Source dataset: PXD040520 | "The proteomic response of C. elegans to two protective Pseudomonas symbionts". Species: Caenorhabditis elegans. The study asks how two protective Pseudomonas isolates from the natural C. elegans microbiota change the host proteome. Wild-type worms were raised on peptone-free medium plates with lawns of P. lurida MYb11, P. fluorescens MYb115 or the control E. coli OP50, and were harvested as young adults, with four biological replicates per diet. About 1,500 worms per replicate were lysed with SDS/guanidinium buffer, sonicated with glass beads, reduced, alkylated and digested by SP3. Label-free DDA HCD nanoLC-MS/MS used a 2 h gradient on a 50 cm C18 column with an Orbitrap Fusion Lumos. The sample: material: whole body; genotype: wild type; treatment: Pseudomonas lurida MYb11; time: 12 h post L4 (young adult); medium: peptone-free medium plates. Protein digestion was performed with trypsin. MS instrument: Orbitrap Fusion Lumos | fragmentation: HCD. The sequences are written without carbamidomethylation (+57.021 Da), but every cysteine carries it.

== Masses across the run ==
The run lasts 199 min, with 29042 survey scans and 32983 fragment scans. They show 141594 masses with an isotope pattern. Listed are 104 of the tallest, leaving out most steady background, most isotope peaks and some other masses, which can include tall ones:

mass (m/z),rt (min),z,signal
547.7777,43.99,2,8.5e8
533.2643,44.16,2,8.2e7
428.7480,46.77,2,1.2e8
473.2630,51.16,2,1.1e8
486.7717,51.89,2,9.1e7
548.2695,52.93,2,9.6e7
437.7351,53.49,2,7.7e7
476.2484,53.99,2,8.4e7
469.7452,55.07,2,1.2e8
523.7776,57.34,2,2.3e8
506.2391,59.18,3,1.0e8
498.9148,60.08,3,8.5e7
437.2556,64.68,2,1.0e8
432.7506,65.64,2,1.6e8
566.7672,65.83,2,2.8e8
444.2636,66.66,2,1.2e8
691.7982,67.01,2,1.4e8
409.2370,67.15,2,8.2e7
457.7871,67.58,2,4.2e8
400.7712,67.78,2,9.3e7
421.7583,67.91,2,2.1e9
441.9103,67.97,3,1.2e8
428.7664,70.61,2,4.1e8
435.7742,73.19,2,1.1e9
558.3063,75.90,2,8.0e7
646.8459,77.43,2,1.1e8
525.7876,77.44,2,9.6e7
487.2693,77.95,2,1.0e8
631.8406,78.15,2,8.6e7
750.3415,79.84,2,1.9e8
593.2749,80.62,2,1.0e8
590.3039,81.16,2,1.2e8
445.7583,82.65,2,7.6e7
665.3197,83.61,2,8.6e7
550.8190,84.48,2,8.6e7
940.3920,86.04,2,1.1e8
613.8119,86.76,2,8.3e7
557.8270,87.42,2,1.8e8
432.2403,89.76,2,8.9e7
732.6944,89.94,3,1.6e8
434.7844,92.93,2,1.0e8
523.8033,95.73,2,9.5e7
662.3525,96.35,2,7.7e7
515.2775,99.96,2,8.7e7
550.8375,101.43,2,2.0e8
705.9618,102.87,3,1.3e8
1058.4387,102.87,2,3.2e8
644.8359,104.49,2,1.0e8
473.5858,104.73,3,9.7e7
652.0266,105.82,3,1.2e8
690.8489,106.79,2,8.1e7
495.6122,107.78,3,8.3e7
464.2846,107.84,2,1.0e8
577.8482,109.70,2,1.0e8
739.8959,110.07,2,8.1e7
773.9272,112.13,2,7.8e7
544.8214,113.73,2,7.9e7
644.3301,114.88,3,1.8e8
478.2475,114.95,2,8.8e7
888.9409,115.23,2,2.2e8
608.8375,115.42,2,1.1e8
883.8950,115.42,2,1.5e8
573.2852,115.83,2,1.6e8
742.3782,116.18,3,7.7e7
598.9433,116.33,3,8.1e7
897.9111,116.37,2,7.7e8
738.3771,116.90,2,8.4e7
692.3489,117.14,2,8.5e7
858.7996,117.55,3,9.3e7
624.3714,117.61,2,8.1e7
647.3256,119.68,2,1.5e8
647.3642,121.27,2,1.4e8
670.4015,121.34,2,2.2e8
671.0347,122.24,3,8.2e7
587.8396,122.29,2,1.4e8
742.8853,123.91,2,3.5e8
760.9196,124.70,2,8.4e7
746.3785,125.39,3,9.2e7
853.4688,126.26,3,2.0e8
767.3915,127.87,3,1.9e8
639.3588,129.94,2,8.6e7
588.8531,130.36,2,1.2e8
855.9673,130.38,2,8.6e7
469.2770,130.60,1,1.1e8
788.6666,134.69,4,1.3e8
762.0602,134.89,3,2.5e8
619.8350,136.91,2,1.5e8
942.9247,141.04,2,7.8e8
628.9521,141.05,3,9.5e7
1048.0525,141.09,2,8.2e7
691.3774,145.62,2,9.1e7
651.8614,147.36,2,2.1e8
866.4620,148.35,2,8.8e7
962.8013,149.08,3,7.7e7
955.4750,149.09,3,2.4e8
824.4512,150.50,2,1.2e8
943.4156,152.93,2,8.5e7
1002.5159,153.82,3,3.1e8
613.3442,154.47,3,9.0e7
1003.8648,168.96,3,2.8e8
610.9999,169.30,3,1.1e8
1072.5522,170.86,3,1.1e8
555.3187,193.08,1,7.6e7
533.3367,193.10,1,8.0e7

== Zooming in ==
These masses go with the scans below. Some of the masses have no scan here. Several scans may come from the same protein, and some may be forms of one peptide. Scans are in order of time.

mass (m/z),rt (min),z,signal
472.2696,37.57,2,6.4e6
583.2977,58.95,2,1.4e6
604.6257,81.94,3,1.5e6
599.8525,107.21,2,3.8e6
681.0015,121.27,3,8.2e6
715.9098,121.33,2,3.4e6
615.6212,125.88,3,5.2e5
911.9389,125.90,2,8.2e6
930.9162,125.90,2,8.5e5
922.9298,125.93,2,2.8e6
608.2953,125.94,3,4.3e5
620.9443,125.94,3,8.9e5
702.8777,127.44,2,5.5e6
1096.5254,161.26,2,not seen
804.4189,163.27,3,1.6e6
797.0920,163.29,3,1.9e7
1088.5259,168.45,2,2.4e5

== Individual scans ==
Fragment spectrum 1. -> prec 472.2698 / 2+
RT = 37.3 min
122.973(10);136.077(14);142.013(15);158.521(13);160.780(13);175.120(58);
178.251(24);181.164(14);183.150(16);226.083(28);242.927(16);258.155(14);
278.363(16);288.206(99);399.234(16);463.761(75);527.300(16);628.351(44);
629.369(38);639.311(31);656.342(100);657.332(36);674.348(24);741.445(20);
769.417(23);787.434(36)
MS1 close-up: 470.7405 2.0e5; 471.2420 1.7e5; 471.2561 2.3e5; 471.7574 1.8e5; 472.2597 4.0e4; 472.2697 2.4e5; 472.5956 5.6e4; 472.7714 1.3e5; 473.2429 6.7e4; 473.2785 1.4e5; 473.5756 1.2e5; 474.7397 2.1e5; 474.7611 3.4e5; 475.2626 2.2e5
Fragment assignments: 175.120: y(1) | 288.206: y(2) | 674.348: y(5) | 787.434: y(6) | 399.234: b(3) | 527.300: b(4) | 656.342: b(5) | 769.417: b(6) | 657.332: y(5)-NH3 | 639.311: b(5)-NH3 | 463.761: precursor-NH3++
Best hit: RIEQELR
Conf.: high

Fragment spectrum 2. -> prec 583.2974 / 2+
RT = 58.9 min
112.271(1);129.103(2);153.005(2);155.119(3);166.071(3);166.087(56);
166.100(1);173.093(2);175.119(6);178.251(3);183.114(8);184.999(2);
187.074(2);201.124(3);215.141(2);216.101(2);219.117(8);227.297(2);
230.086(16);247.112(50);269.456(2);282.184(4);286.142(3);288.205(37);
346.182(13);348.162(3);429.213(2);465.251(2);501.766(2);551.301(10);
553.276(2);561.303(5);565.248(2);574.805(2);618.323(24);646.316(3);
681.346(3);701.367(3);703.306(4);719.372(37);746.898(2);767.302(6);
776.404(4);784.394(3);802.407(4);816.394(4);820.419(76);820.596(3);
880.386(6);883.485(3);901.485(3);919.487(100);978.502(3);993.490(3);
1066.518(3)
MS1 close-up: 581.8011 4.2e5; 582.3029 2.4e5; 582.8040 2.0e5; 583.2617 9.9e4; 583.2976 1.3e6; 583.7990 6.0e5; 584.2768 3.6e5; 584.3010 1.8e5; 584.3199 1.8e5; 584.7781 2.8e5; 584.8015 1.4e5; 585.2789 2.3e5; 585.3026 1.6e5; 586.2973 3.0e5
Fragment assignments: 175.119: y(1) | 288.205: y(2) | 561.303: y(5) | 618.323: y(6) | 719.372: y(7) | 820.419: y(8) | 919.487: y(9) | 1066.518: y(10) | 247.112: b(2) | 346.182: b(3) | 701.367: y(7)-H2O | 802.407: y(8)-H2O | 901.485: y(9)-H2O | 183.114: b(2)-CH4SO | 282.184: b(3)-CH4SO | 219.117: a(2) | 551.301: precursor-CH4SO++ | 201.124: VT internal | 216.101: TGG internal | 348.162: M(+15.99)VT internal
Best hit: VM(+15.99)VTTGGTDLR
Conf.: high

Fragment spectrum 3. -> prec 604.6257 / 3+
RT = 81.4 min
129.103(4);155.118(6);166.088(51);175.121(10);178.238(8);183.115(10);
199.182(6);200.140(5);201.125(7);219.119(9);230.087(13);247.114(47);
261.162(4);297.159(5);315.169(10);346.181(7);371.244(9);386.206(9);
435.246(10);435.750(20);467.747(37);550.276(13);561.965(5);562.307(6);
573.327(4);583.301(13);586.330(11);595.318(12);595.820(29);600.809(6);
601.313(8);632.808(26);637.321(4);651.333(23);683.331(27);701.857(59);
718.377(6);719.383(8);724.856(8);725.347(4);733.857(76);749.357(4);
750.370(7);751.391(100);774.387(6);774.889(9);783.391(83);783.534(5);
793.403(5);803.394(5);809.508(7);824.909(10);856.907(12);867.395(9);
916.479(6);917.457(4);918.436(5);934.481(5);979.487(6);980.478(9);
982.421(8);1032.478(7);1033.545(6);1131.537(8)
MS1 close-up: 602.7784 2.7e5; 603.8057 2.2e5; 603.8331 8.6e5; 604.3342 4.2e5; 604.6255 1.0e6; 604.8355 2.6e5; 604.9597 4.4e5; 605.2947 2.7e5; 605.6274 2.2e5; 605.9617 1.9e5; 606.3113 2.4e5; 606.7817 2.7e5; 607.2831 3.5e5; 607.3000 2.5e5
Relative to scan 2, this peptide measures about 646.28 Da heavier. Shared peaks include scan 2's b(2), b(3) and y(1). Shifted by that mass: that scan's y(2) to 934.481 (y(7) here).
Fragment assignments: 175.121: y(1) | 435.246: y(3) | 550.276: y(4) | 934.481: y(7) | 467.747: y(7)++ | 632.808: y(11)++ | 683.331: y(12)++ | 733.857: y(13)++ | 783.391: y(14)++ | 856.907: y(15)++ | 247.114: b(2) | 346.181: b(3) | 371.244: y(3)-CH4SO | 803.394: y(6)-H2O | 916.479: y(7)-H2O | 917.457: y(7)-NH3 | 435.750: y(7)-CH4SO++ | 600.809: y(11)-CH4SO++ | 651.333: y(12)-CH4SO++ | 701.857: y(13)-CH4SO++ | 724.856: y(13)-H2O++ | 725.347: y(13)-NH3++ | 751.391: y(14)-CH4SO++ | 774.387: y(14)-H2O++ | 824.909: y(15)-CH4SO++ | 183.115: b(2)-CH4SO | 219.119: a(2) | 583.301: precursor-CH4SO+++ | 201.125: VT internal | 601.313: y(11)-CH4SO++ iso1 | 774.889: y(14)-H2O++ iso1
Best hit: VM(+15.99)VTTGGTDLRDDIM(+15.99)R
Conf.: high

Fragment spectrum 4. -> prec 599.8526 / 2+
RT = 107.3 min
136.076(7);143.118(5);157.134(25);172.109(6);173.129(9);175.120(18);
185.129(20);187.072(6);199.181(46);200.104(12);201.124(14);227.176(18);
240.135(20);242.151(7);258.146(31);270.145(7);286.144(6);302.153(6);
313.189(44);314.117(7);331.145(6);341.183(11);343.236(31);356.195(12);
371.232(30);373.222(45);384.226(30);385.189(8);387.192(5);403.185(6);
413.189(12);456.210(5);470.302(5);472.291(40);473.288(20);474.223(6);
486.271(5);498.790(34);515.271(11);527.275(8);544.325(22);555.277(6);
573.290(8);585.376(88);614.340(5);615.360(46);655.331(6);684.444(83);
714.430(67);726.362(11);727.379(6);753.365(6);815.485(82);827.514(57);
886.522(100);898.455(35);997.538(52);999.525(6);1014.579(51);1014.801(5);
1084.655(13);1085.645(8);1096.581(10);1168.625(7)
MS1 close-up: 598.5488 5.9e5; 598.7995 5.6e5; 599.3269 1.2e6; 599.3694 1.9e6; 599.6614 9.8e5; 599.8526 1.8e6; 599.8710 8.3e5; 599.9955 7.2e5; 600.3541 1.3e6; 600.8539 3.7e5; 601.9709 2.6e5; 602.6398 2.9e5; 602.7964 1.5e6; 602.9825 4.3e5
Fragment assignments: 175.120: y(1) | 373.222: y(3) | 472.291: y(4) | 585.376: y(5) | 684.444: y(6) | 815.485: y(7) | 886.522: y(8) | 1014.579: y(9) | 185.129: b(2) | 313.189: b(3) | 384.226: b(4) | 515.271: b(5) | 614.340: b(6) | 356.195: y(3)-NH3 | 498.790: y(9)-H2O++ | 157.134: a(2) | 172.109: QA-CO internal | 200.104: QA internal | 242.151: IQ internal | 302.153: AMV internal | 331.145: QAM internal
Best hit: AIQAMVIVPTR
Conf.: high

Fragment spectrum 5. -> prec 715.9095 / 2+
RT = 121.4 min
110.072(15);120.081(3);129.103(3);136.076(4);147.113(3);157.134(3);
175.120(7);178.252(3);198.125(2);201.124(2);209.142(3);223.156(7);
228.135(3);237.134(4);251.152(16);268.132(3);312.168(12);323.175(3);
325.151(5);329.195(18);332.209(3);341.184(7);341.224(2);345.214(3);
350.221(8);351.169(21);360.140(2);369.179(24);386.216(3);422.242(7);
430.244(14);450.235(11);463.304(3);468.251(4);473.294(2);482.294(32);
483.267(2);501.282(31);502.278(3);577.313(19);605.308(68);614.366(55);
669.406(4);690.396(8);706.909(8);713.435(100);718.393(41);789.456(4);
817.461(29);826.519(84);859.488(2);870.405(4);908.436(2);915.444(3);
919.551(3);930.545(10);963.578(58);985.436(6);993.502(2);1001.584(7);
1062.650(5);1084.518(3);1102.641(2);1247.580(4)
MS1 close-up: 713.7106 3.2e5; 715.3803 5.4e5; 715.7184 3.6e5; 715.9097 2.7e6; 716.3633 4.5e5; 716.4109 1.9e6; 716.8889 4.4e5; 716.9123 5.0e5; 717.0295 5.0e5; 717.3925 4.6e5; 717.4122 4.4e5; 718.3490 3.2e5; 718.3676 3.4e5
Fragment assignments: 175.120: y(1) | 329.195: y(3) | 430.244: y(4) | 501.282: y(5) | 614.366: y(6) | 713.435: y(7) | 826.519: y(8) | 963.578: y(9) | 482.294: y(9)++ | 1062.650: y(10) | 268.132: b(3) | 369.179: b(4) | 468.251: b(5) | 605.308: b(6) | 718.393: b(7) | 817.461: b(8) | 930.545: b(9) | 1001.584: b(10) | 1102.641: b(11) | 312.168: y(3)-NH3 | 483.267: y(5)-H2O | 351.169: b(4)-H2O | 450.235: b(5)-H2O | 341.184: a(4) | 577.313: a(6) | 690.396: a(7) | 706.909: precursor-H2O++ | 201.124: TV internal | 209.142: VH-CO internal | 223.156: HL-CO internal | 237.134: VH internal | 251.152: HL internal | 350.221: VHL internal | 463.304: HLVI internal | 110.072: immonium H
Best hit: LN(-17.03)GTVHLVIATPGR
Conf.: low

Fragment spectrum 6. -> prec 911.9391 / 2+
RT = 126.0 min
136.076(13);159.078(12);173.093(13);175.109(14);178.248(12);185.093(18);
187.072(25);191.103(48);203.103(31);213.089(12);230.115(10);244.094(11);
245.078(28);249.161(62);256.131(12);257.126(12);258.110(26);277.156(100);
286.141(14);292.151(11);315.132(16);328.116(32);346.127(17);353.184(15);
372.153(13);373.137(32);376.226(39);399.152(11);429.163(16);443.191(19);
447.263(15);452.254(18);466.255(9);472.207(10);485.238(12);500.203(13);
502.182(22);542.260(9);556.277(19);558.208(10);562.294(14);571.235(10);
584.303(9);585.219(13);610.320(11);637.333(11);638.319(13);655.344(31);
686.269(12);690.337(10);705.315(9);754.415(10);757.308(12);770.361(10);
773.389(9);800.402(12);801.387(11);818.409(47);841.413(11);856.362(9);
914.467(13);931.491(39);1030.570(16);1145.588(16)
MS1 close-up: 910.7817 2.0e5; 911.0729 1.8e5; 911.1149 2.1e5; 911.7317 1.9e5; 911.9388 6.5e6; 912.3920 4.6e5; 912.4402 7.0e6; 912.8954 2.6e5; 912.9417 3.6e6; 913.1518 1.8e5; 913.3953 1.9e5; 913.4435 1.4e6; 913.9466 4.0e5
Fragment assignments: 191.103: y(2) | 292.151: y(3) | 277.156: b(2) | 376.226: b(3) | 447.263: b(4) | 562.294: b(5) | 818.409: b(7) | 931.491: b(8) | 1030.570: b(9) | 1145.588: b(10) | 173.093: y(2)-H2O | 800.402: b(7)-H2O | 801.387: b(7)-NH3 | 914.467: b(8)-NH3 | 249.161: a(2) | 159.078: AD-CO internal | 175.109: TT-CO internal | 185.093: TT-H2O internal | 187.072: AD internal | 203.103: TT internal | 244.094: DQ internal | 245.078: DE internal | 257.126: QQ internal | 258.110: DAA internal | 286.141: VAD internal | 315.132: ADQ internal | 328.116: DET-H2O internal | 346.127: DET internal | 372.153: DQQ internal | 373.137: DAAD internal | 443.191: ADQQ internal | 485.238: DQQL internal | 136.076: immonium Y
Best hit: LYVADQQLVDAADETTA
Conf.: high

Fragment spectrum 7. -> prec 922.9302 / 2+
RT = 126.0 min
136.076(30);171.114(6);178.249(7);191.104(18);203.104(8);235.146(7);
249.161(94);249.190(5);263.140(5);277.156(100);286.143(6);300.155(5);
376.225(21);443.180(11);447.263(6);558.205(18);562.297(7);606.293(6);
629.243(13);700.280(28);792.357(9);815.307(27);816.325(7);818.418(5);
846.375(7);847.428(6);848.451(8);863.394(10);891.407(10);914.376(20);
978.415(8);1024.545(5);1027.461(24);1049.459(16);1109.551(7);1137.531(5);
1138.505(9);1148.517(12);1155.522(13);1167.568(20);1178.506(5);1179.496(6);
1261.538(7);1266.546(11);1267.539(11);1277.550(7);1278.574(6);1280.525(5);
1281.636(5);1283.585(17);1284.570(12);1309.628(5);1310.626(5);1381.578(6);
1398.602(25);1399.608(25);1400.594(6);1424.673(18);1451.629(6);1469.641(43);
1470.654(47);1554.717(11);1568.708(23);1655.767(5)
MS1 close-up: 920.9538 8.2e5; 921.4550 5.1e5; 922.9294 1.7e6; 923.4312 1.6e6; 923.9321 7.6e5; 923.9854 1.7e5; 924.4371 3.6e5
Against scan 6, the neutral mass is about 21.98 Da heavier. Shared peaks include that scan's b(2), b(3), b(4) and y(2).
Fragment assignments: 191.104: y(2) | 443.180: y(4) | 558.205: y(5) | 629.243: y(6) | 700.280: y(7) | 815.307: y(8) | 914.376: y(9) | 1027.461: y(10) | 1155.522: y(11) | 1283.585: y(12) | 1398.602: y(13) | 1469.641: y(14) | 1568.708: y(15) | 277.156: b(2) | 376.225: b(3) | 447.263: b(4) | 1266.546: y(12)-NH3 | 1381.578: y(13)-NH3 | 1451.629: y(14)-H2O | 249.161: a(2) | 171.114: VA internal | 203.104: TT internal | 235.146: YV-CO internal | 263.140: YV internal | 286.143: VAD internal | 136.076: immonium Y | 1267.539: y(12)-NH3 iso1 | 1399.608: y(13) iso1 | 1470.654: y(14) iso1
Best hit: LYVADQQLVDAADETTA with a sodium ion in place of a proton (+21.982 Da); the site is not settled
Conf.: fairly high

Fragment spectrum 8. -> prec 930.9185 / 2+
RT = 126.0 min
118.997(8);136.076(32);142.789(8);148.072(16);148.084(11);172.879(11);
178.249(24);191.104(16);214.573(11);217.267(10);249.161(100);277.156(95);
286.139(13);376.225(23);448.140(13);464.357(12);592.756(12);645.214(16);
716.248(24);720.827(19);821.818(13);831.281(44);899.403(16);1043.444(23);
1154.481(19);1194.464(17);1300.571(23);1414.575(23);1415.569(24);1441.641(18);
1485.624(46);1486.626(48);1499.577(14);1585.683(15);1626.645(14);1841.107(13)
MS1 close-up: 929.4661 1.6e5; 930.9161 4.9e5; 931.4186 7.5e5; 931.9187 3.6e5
Relative to scan 6, the neutral mass is about 37.96 Da heavier. The peaks in common include scan 6's b(2), b(3) and y(2).
Fragment assignments: 191.104: y(2) | 645.214: y(6) | 716.248: y(7) | 831.281: y(8) | 1043.444: y(10) | 1414.575: y(13) | 1485.624: y(14) | 277.156: b(2) | 376.225: b(3) | 1154.481: y(11)-NH3 | 249.161: a(2) | 286.139: VAD internal | 136.076: immonium Y | 1415.569: y(13) iso1 | 1486.626: y(14) iso1
Best hit: LYVADQQLVDAADETTA and a potassium ion in place of a proton (+37.956 Da), position not fixed by the fragments
Conf.: fairly high

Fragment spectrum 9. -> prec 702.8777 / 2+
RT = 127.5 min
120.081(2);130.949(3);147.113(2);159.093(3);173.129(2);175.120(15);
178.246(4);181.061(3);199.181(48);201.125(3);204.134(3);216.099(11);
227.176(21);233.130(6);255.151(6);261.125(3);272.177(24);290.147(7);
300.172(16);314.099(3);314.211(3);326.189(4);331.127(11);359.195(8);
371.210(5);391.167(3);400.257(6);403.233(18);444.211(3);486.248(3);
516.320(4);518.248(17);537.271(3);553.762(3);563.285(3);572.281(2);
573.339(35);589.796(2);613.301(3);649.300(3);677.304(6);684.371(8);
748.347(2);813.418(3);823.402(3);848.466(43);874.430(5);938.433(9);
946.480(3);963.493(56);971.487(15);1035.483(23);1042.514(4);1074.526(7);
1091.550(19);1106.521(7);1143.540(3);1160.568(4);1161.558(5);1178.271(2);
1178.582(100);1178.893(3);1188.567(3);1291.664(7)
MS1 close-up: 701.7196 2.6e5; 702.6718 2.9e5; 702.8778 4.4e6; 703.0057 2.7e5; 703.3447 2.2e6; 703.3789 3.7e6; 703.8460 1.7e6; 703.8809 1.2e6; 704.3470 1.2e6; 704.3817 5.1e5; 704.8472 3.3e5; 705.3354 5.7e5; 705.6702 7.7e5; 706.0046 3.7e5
Fragment assignments: 175.120: y(1) | 290.147: y(2) | 403.233: y(3) | 516.320: y(4) | 573.339: y(5) | 848.466: y(7) | 963.493: y(8) | 1091.550: y(9) | 1178.582: y(10) | 589.796: y(10)++ | 1291.664: y(11) | 227.176: b(2) | 314.211: b(3) | 684.371: y(6)-NH3 | 1074.526: y(9)-NH3 | 537.271: y(9)-H2O++ | 1160.568: y(10)-H2O | 1161.558: y(10)-NH3 | 199.181: a(2) | 173.129: LS-CO internal | 201.125: LS internal | 216.099: SQ internal | 331.127: SQD internal | 444.211: LSQD internal | 120.081: immonium F
Best hit: LLSQDFQGILDR
Conf.: high

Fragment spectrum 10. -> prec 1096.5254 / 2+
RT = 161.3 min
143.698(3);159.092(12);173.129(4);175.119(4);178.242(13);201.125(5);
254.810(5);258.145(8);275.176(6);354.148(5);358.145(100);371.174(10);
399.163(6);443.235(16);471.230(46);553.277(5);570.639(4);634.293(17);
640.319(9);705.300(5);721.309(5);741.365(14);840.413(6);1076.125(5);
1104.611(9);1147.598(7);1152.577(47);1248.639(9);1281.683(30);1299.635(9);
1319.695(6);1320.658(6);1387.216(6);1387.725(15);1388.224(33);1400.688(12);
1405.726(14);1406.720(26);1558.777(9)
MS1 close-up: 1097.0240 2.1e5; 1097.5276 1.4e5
Fragment assignments: 275.176: y(2) | 553.277: y(4) | 640.319: y(5) | 741.365: y(6) | 840.413: y(7) | 1152.577: y(10) | 1299.635: y(11) | 1400.688: y(12) | 1558.777: y(14) | 358.145: b(3) | 471.230: b(4) | 634.293: b(5) | 721.309: b(6) | 258.145: y(2)-NH3 | 443.235: a(4) | 173.129: TV-CO internal | 201.125: TV internal
Best hit: (-17.03)-QVM(+15.99)LYSATFPNTVTSFMQK
Conf.: high

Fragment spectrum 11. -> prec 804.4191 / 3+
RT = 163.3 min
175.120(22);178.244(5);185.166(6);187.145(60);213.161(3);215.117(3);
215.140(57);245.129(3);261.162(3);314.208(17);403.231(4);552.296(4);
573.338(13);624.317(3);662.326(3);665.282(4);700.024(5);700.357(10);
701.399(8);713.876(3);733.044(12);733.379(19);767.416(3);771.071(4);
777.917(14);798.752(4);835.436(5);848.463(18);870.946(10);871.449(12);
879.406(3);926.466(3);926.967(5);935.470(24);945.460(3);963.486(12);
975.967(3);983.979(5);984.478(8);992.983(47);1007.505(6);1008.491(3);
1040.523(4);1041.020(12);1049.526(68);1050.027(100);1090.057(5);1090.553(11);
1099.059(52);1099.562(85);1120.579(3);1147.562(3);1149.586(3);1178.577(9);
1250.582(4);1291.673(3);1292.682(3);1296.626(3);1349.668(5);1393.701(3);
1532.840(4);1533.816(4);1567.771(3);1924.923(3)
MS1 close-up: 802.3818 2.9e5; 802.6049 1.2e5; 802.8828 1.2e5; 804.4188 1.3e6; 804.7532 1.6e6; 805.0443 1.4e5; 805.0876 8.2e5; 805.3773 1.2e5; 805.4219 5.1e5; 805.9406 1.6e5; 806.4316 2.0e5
Against scan 9, the neutral mass is about 1006.49 Da heavier. Shared peaks include scan 9's y(1), y(3), y(5), y(7), y(8), y(10) and y(11).
Fragment assignments: 175.120: y(1) | 403.231: y(3) | 573.338: y(5) | 701.399: y(6) | 848.463: y(7) | 963.486: y(8) | 1178.577: y(10) | 1291.673: y(11) | 1532.840: y(13) | 835.436: y(14)++ | 870.946: y(15)++ | 935.470: y(16)++ | 992.983: y(17)++ | 1049.526: y(18)++ | 700.024: y(18)+++ | 1099.059: y(19)++ | 733.044: y(19)+++ | 215.140: b(2) | 314.208: b(3) | 879.406: b(8) | 1007.505: b(9) | 1120.579: b(10) | 926.466: y(16)-H2O++ | 926.967: y(16)-NH3++ | 983.979: y(17)-H2O++ | 984.478: y(17)-NH3++ | 1040.523: y(18)-H2O++ | 1041.020: y(18)-NH3++ | 1090.057: y(19)-H2O++ | 1090.553: y(19)-NH3++ | 187.145: a(2) | 798.752: precursor-NH3+++ | 185.166: LV-CO internal | 213.161: LV internal | 700.357: y(18)+++ iso1 | 733.379: y(19)+++ iso1 | 871.449: y(15)++ iso1 | 1050.027: y(18)++ iso1 | 1099.562: y(19)++ iso1 | 1292.682: y(11) iso1
Best hit: TLVLDEADKLLSQDFQGILDR, carrying a sodium ion in place of a proton (+21.982 Da) at an undetermined site
Conf.: fairly high

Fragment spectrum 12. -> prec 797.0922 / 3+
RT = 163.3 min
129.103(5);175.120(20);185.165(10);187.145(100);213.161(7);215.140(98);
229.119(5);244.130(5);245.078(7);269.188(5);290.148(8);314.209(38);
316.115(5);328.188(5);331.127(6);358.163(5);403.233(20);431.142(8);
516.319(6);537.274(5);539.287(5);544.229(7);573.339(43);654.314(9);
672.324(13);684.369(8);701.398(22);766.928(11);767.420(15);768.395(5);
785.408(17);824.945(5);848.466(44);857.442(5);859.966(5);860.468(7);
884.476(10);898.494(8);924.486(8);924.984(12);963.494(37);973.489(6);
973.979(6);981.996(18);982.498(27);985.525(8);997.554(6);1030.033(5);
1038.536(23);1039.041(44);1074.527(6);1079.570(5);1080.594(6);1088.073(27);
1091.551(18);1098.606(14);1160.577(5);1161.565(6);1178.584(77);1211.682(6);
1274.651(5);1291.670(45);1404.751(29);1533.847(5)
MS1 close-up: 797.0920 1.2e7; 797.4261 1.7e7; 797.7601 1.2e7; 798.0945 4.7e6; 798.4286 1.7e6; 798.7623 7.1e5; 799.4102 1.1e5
Against scan 11, this peptide measures about 21.98 Da lighter. Shared peaks include scan 11's y(1), y(3), y(5), y(6), y(7), y(8), y(10) and y(11). Shifted by that mass, divided by the ion's charge: scan 11's b(9) to 985.525, b(10) to 1098.606, y(15)++ to 859.966, y(16)++ to 924.486, y(17)++ to 981.996.
Fragment assignments: 175.120: y(1) | 290.148: y(2) | 403.233: y(3) | 516.319: y(4) | 573.339: y(5) | 701.398: y(6) | 848.466: y(7) | 963.494: y(8) | 1091.551: y(9) | 1178.584: y(10) | 1291.670: y(11) | 1404.751: y(12) | 766.928: y(13)++ | 859.966: y(15)++ | 924.486: y(16)++ | 981.996: y(17)++ | 1038.536: y(18)++ | 1088.073: y(19)++ | 215.140: b(2) | 314.209: b(3) | 985.525: b(9) | 1098.606: b(10) | 684.369: y(6)-NH3 | 1074.527: y(9)-NH3 | 537.274: y(9)-H2O++ | 1160.577: y(10)-H2O | 1161.565: y(10)-NH3 | 1274.651: y(11)-NH3 | 973.489: y(17)-NH3++ | 1030.033: y(18)-NH3++ | 1080.594: b(10)-H2O | 187.145: a(2) | 185.165: LV-CO internal | 213.161: LV internal | 229.119: LD internal | 244.130: DK internal | 245.078: DE internal | 316.115: DEA internal | 328.188: VLD internal | 331.127: SQD internal | 358.163: LDE internal | 431.142: DEAD internal | 860.468: y(15)++ iso1 | 924.984: y(16)++ iso1 | 982.498: y(17)++ iso1 | 1039.041: y(18)++ iso1
Best hit: TLVLDEADKLLSQDFQGILDR
Conf.: high

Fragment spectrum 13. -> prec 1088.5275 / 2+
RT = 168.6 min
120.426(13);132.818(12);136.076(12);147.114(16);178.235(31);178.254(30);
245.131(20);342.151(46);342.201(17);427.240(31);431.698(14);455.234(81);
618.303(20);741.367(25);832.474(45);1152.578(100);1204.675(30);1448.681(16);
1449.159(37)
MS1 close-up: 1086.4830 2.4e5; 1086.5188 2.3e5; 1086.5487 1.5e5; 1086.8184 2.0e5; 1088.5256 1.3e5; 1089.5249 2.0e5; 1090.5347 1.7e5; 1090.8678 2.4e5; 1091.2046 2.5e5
Against scan 10, this peptide measures about 16.00 Da lighter. The peaks in common include that scan's y(6) and y(10). Moved by the same mass: scan 10's b(3) to 342.151, b(4) to 455.234, b(5) to 618.303.
Fragment assignments: 147.114: y(1) | 741.367: y(6) | 1152.578: y(10) | 342.151: b(3) | 455.234: b(4) | 618.303: b(5) | 427.240: a(4) | 245.131: ML internal | 136.076: immonium Y
Best hit: (-17.03)-QVMLYSATFPNTVTSFMQK
Conf.: fairly high

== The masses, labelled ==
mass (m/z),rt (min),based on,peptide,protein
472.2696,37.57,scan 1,RIEQELR,cgh-1
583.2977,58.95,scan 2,VM(+15.99)VTTGGTDLR,cgh-1
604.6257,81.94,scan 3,VM(+15.99)VTTGGTDLRDDIM(+15.99)R,cgh-1
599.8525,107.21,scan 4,AIQAMVIVPTR,cgh-1
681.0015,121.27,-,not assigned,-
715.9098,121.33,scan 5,LN(-17.03)GTVHLVIATPGR (uncertain),"cgh-1, if the peptide is right"
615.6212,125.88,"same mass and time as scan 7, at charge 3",LYVADQQLVDAADETTA + a sodium ion in place of a proton (+21.982 Da) (site open),cgh-1
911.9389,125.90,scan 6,LYVADQQLVDAADETTA,cgh-1
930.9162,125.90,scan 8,LYVADQQLVDAADETTA + a potassium ion in place of a proton (+37.956 Da) (site open),cgh-1
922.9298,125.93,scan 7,LYVADQQLVDAADETTA + a sodium ion in place of a proton (+21.982 Da) (site open),cgh-1
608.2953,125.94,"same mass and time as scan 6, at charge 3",LYVADQQLVDAADETTA,cgh-1
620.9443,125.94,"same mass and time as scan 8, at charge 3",LYVADQQLVDAADETTA + a potassium ion in place of a proton (+37.956 Da) (site open),cgh-1
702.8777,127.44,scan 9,LLSQDFQGILDR,cgh-1
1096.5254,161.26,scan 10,(-17.03)-QVM(+15.99)LYSATFPNTVTSFMQK,cgh-1
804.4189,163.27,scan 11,"TLVLDEADKLLSQDFQGILDR, carrying a sodium ion in place of a proton (+21.982 Da) at an undetermined site",cgh-1
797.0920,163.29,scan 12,TLVLDEADKLLSQDFQGILDR,cgh-1
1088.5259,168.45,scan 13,(-17.03)-QVMLYSATFPNTVTSFMQK,cgh-1

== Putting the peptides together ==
- Scans 1, 2, 3, 4, 6, 7, 8, 9, 10, 11, 12 and 13: 8 peptides of ATP-dependent RNA helicase cgh-1 (cgh-1, Q95YF3). These scans cover residues 111-121, 142-157, 188-208, 218-236, 394-400 and 414-430 of its 430 residues. Scan 5 may belong here too.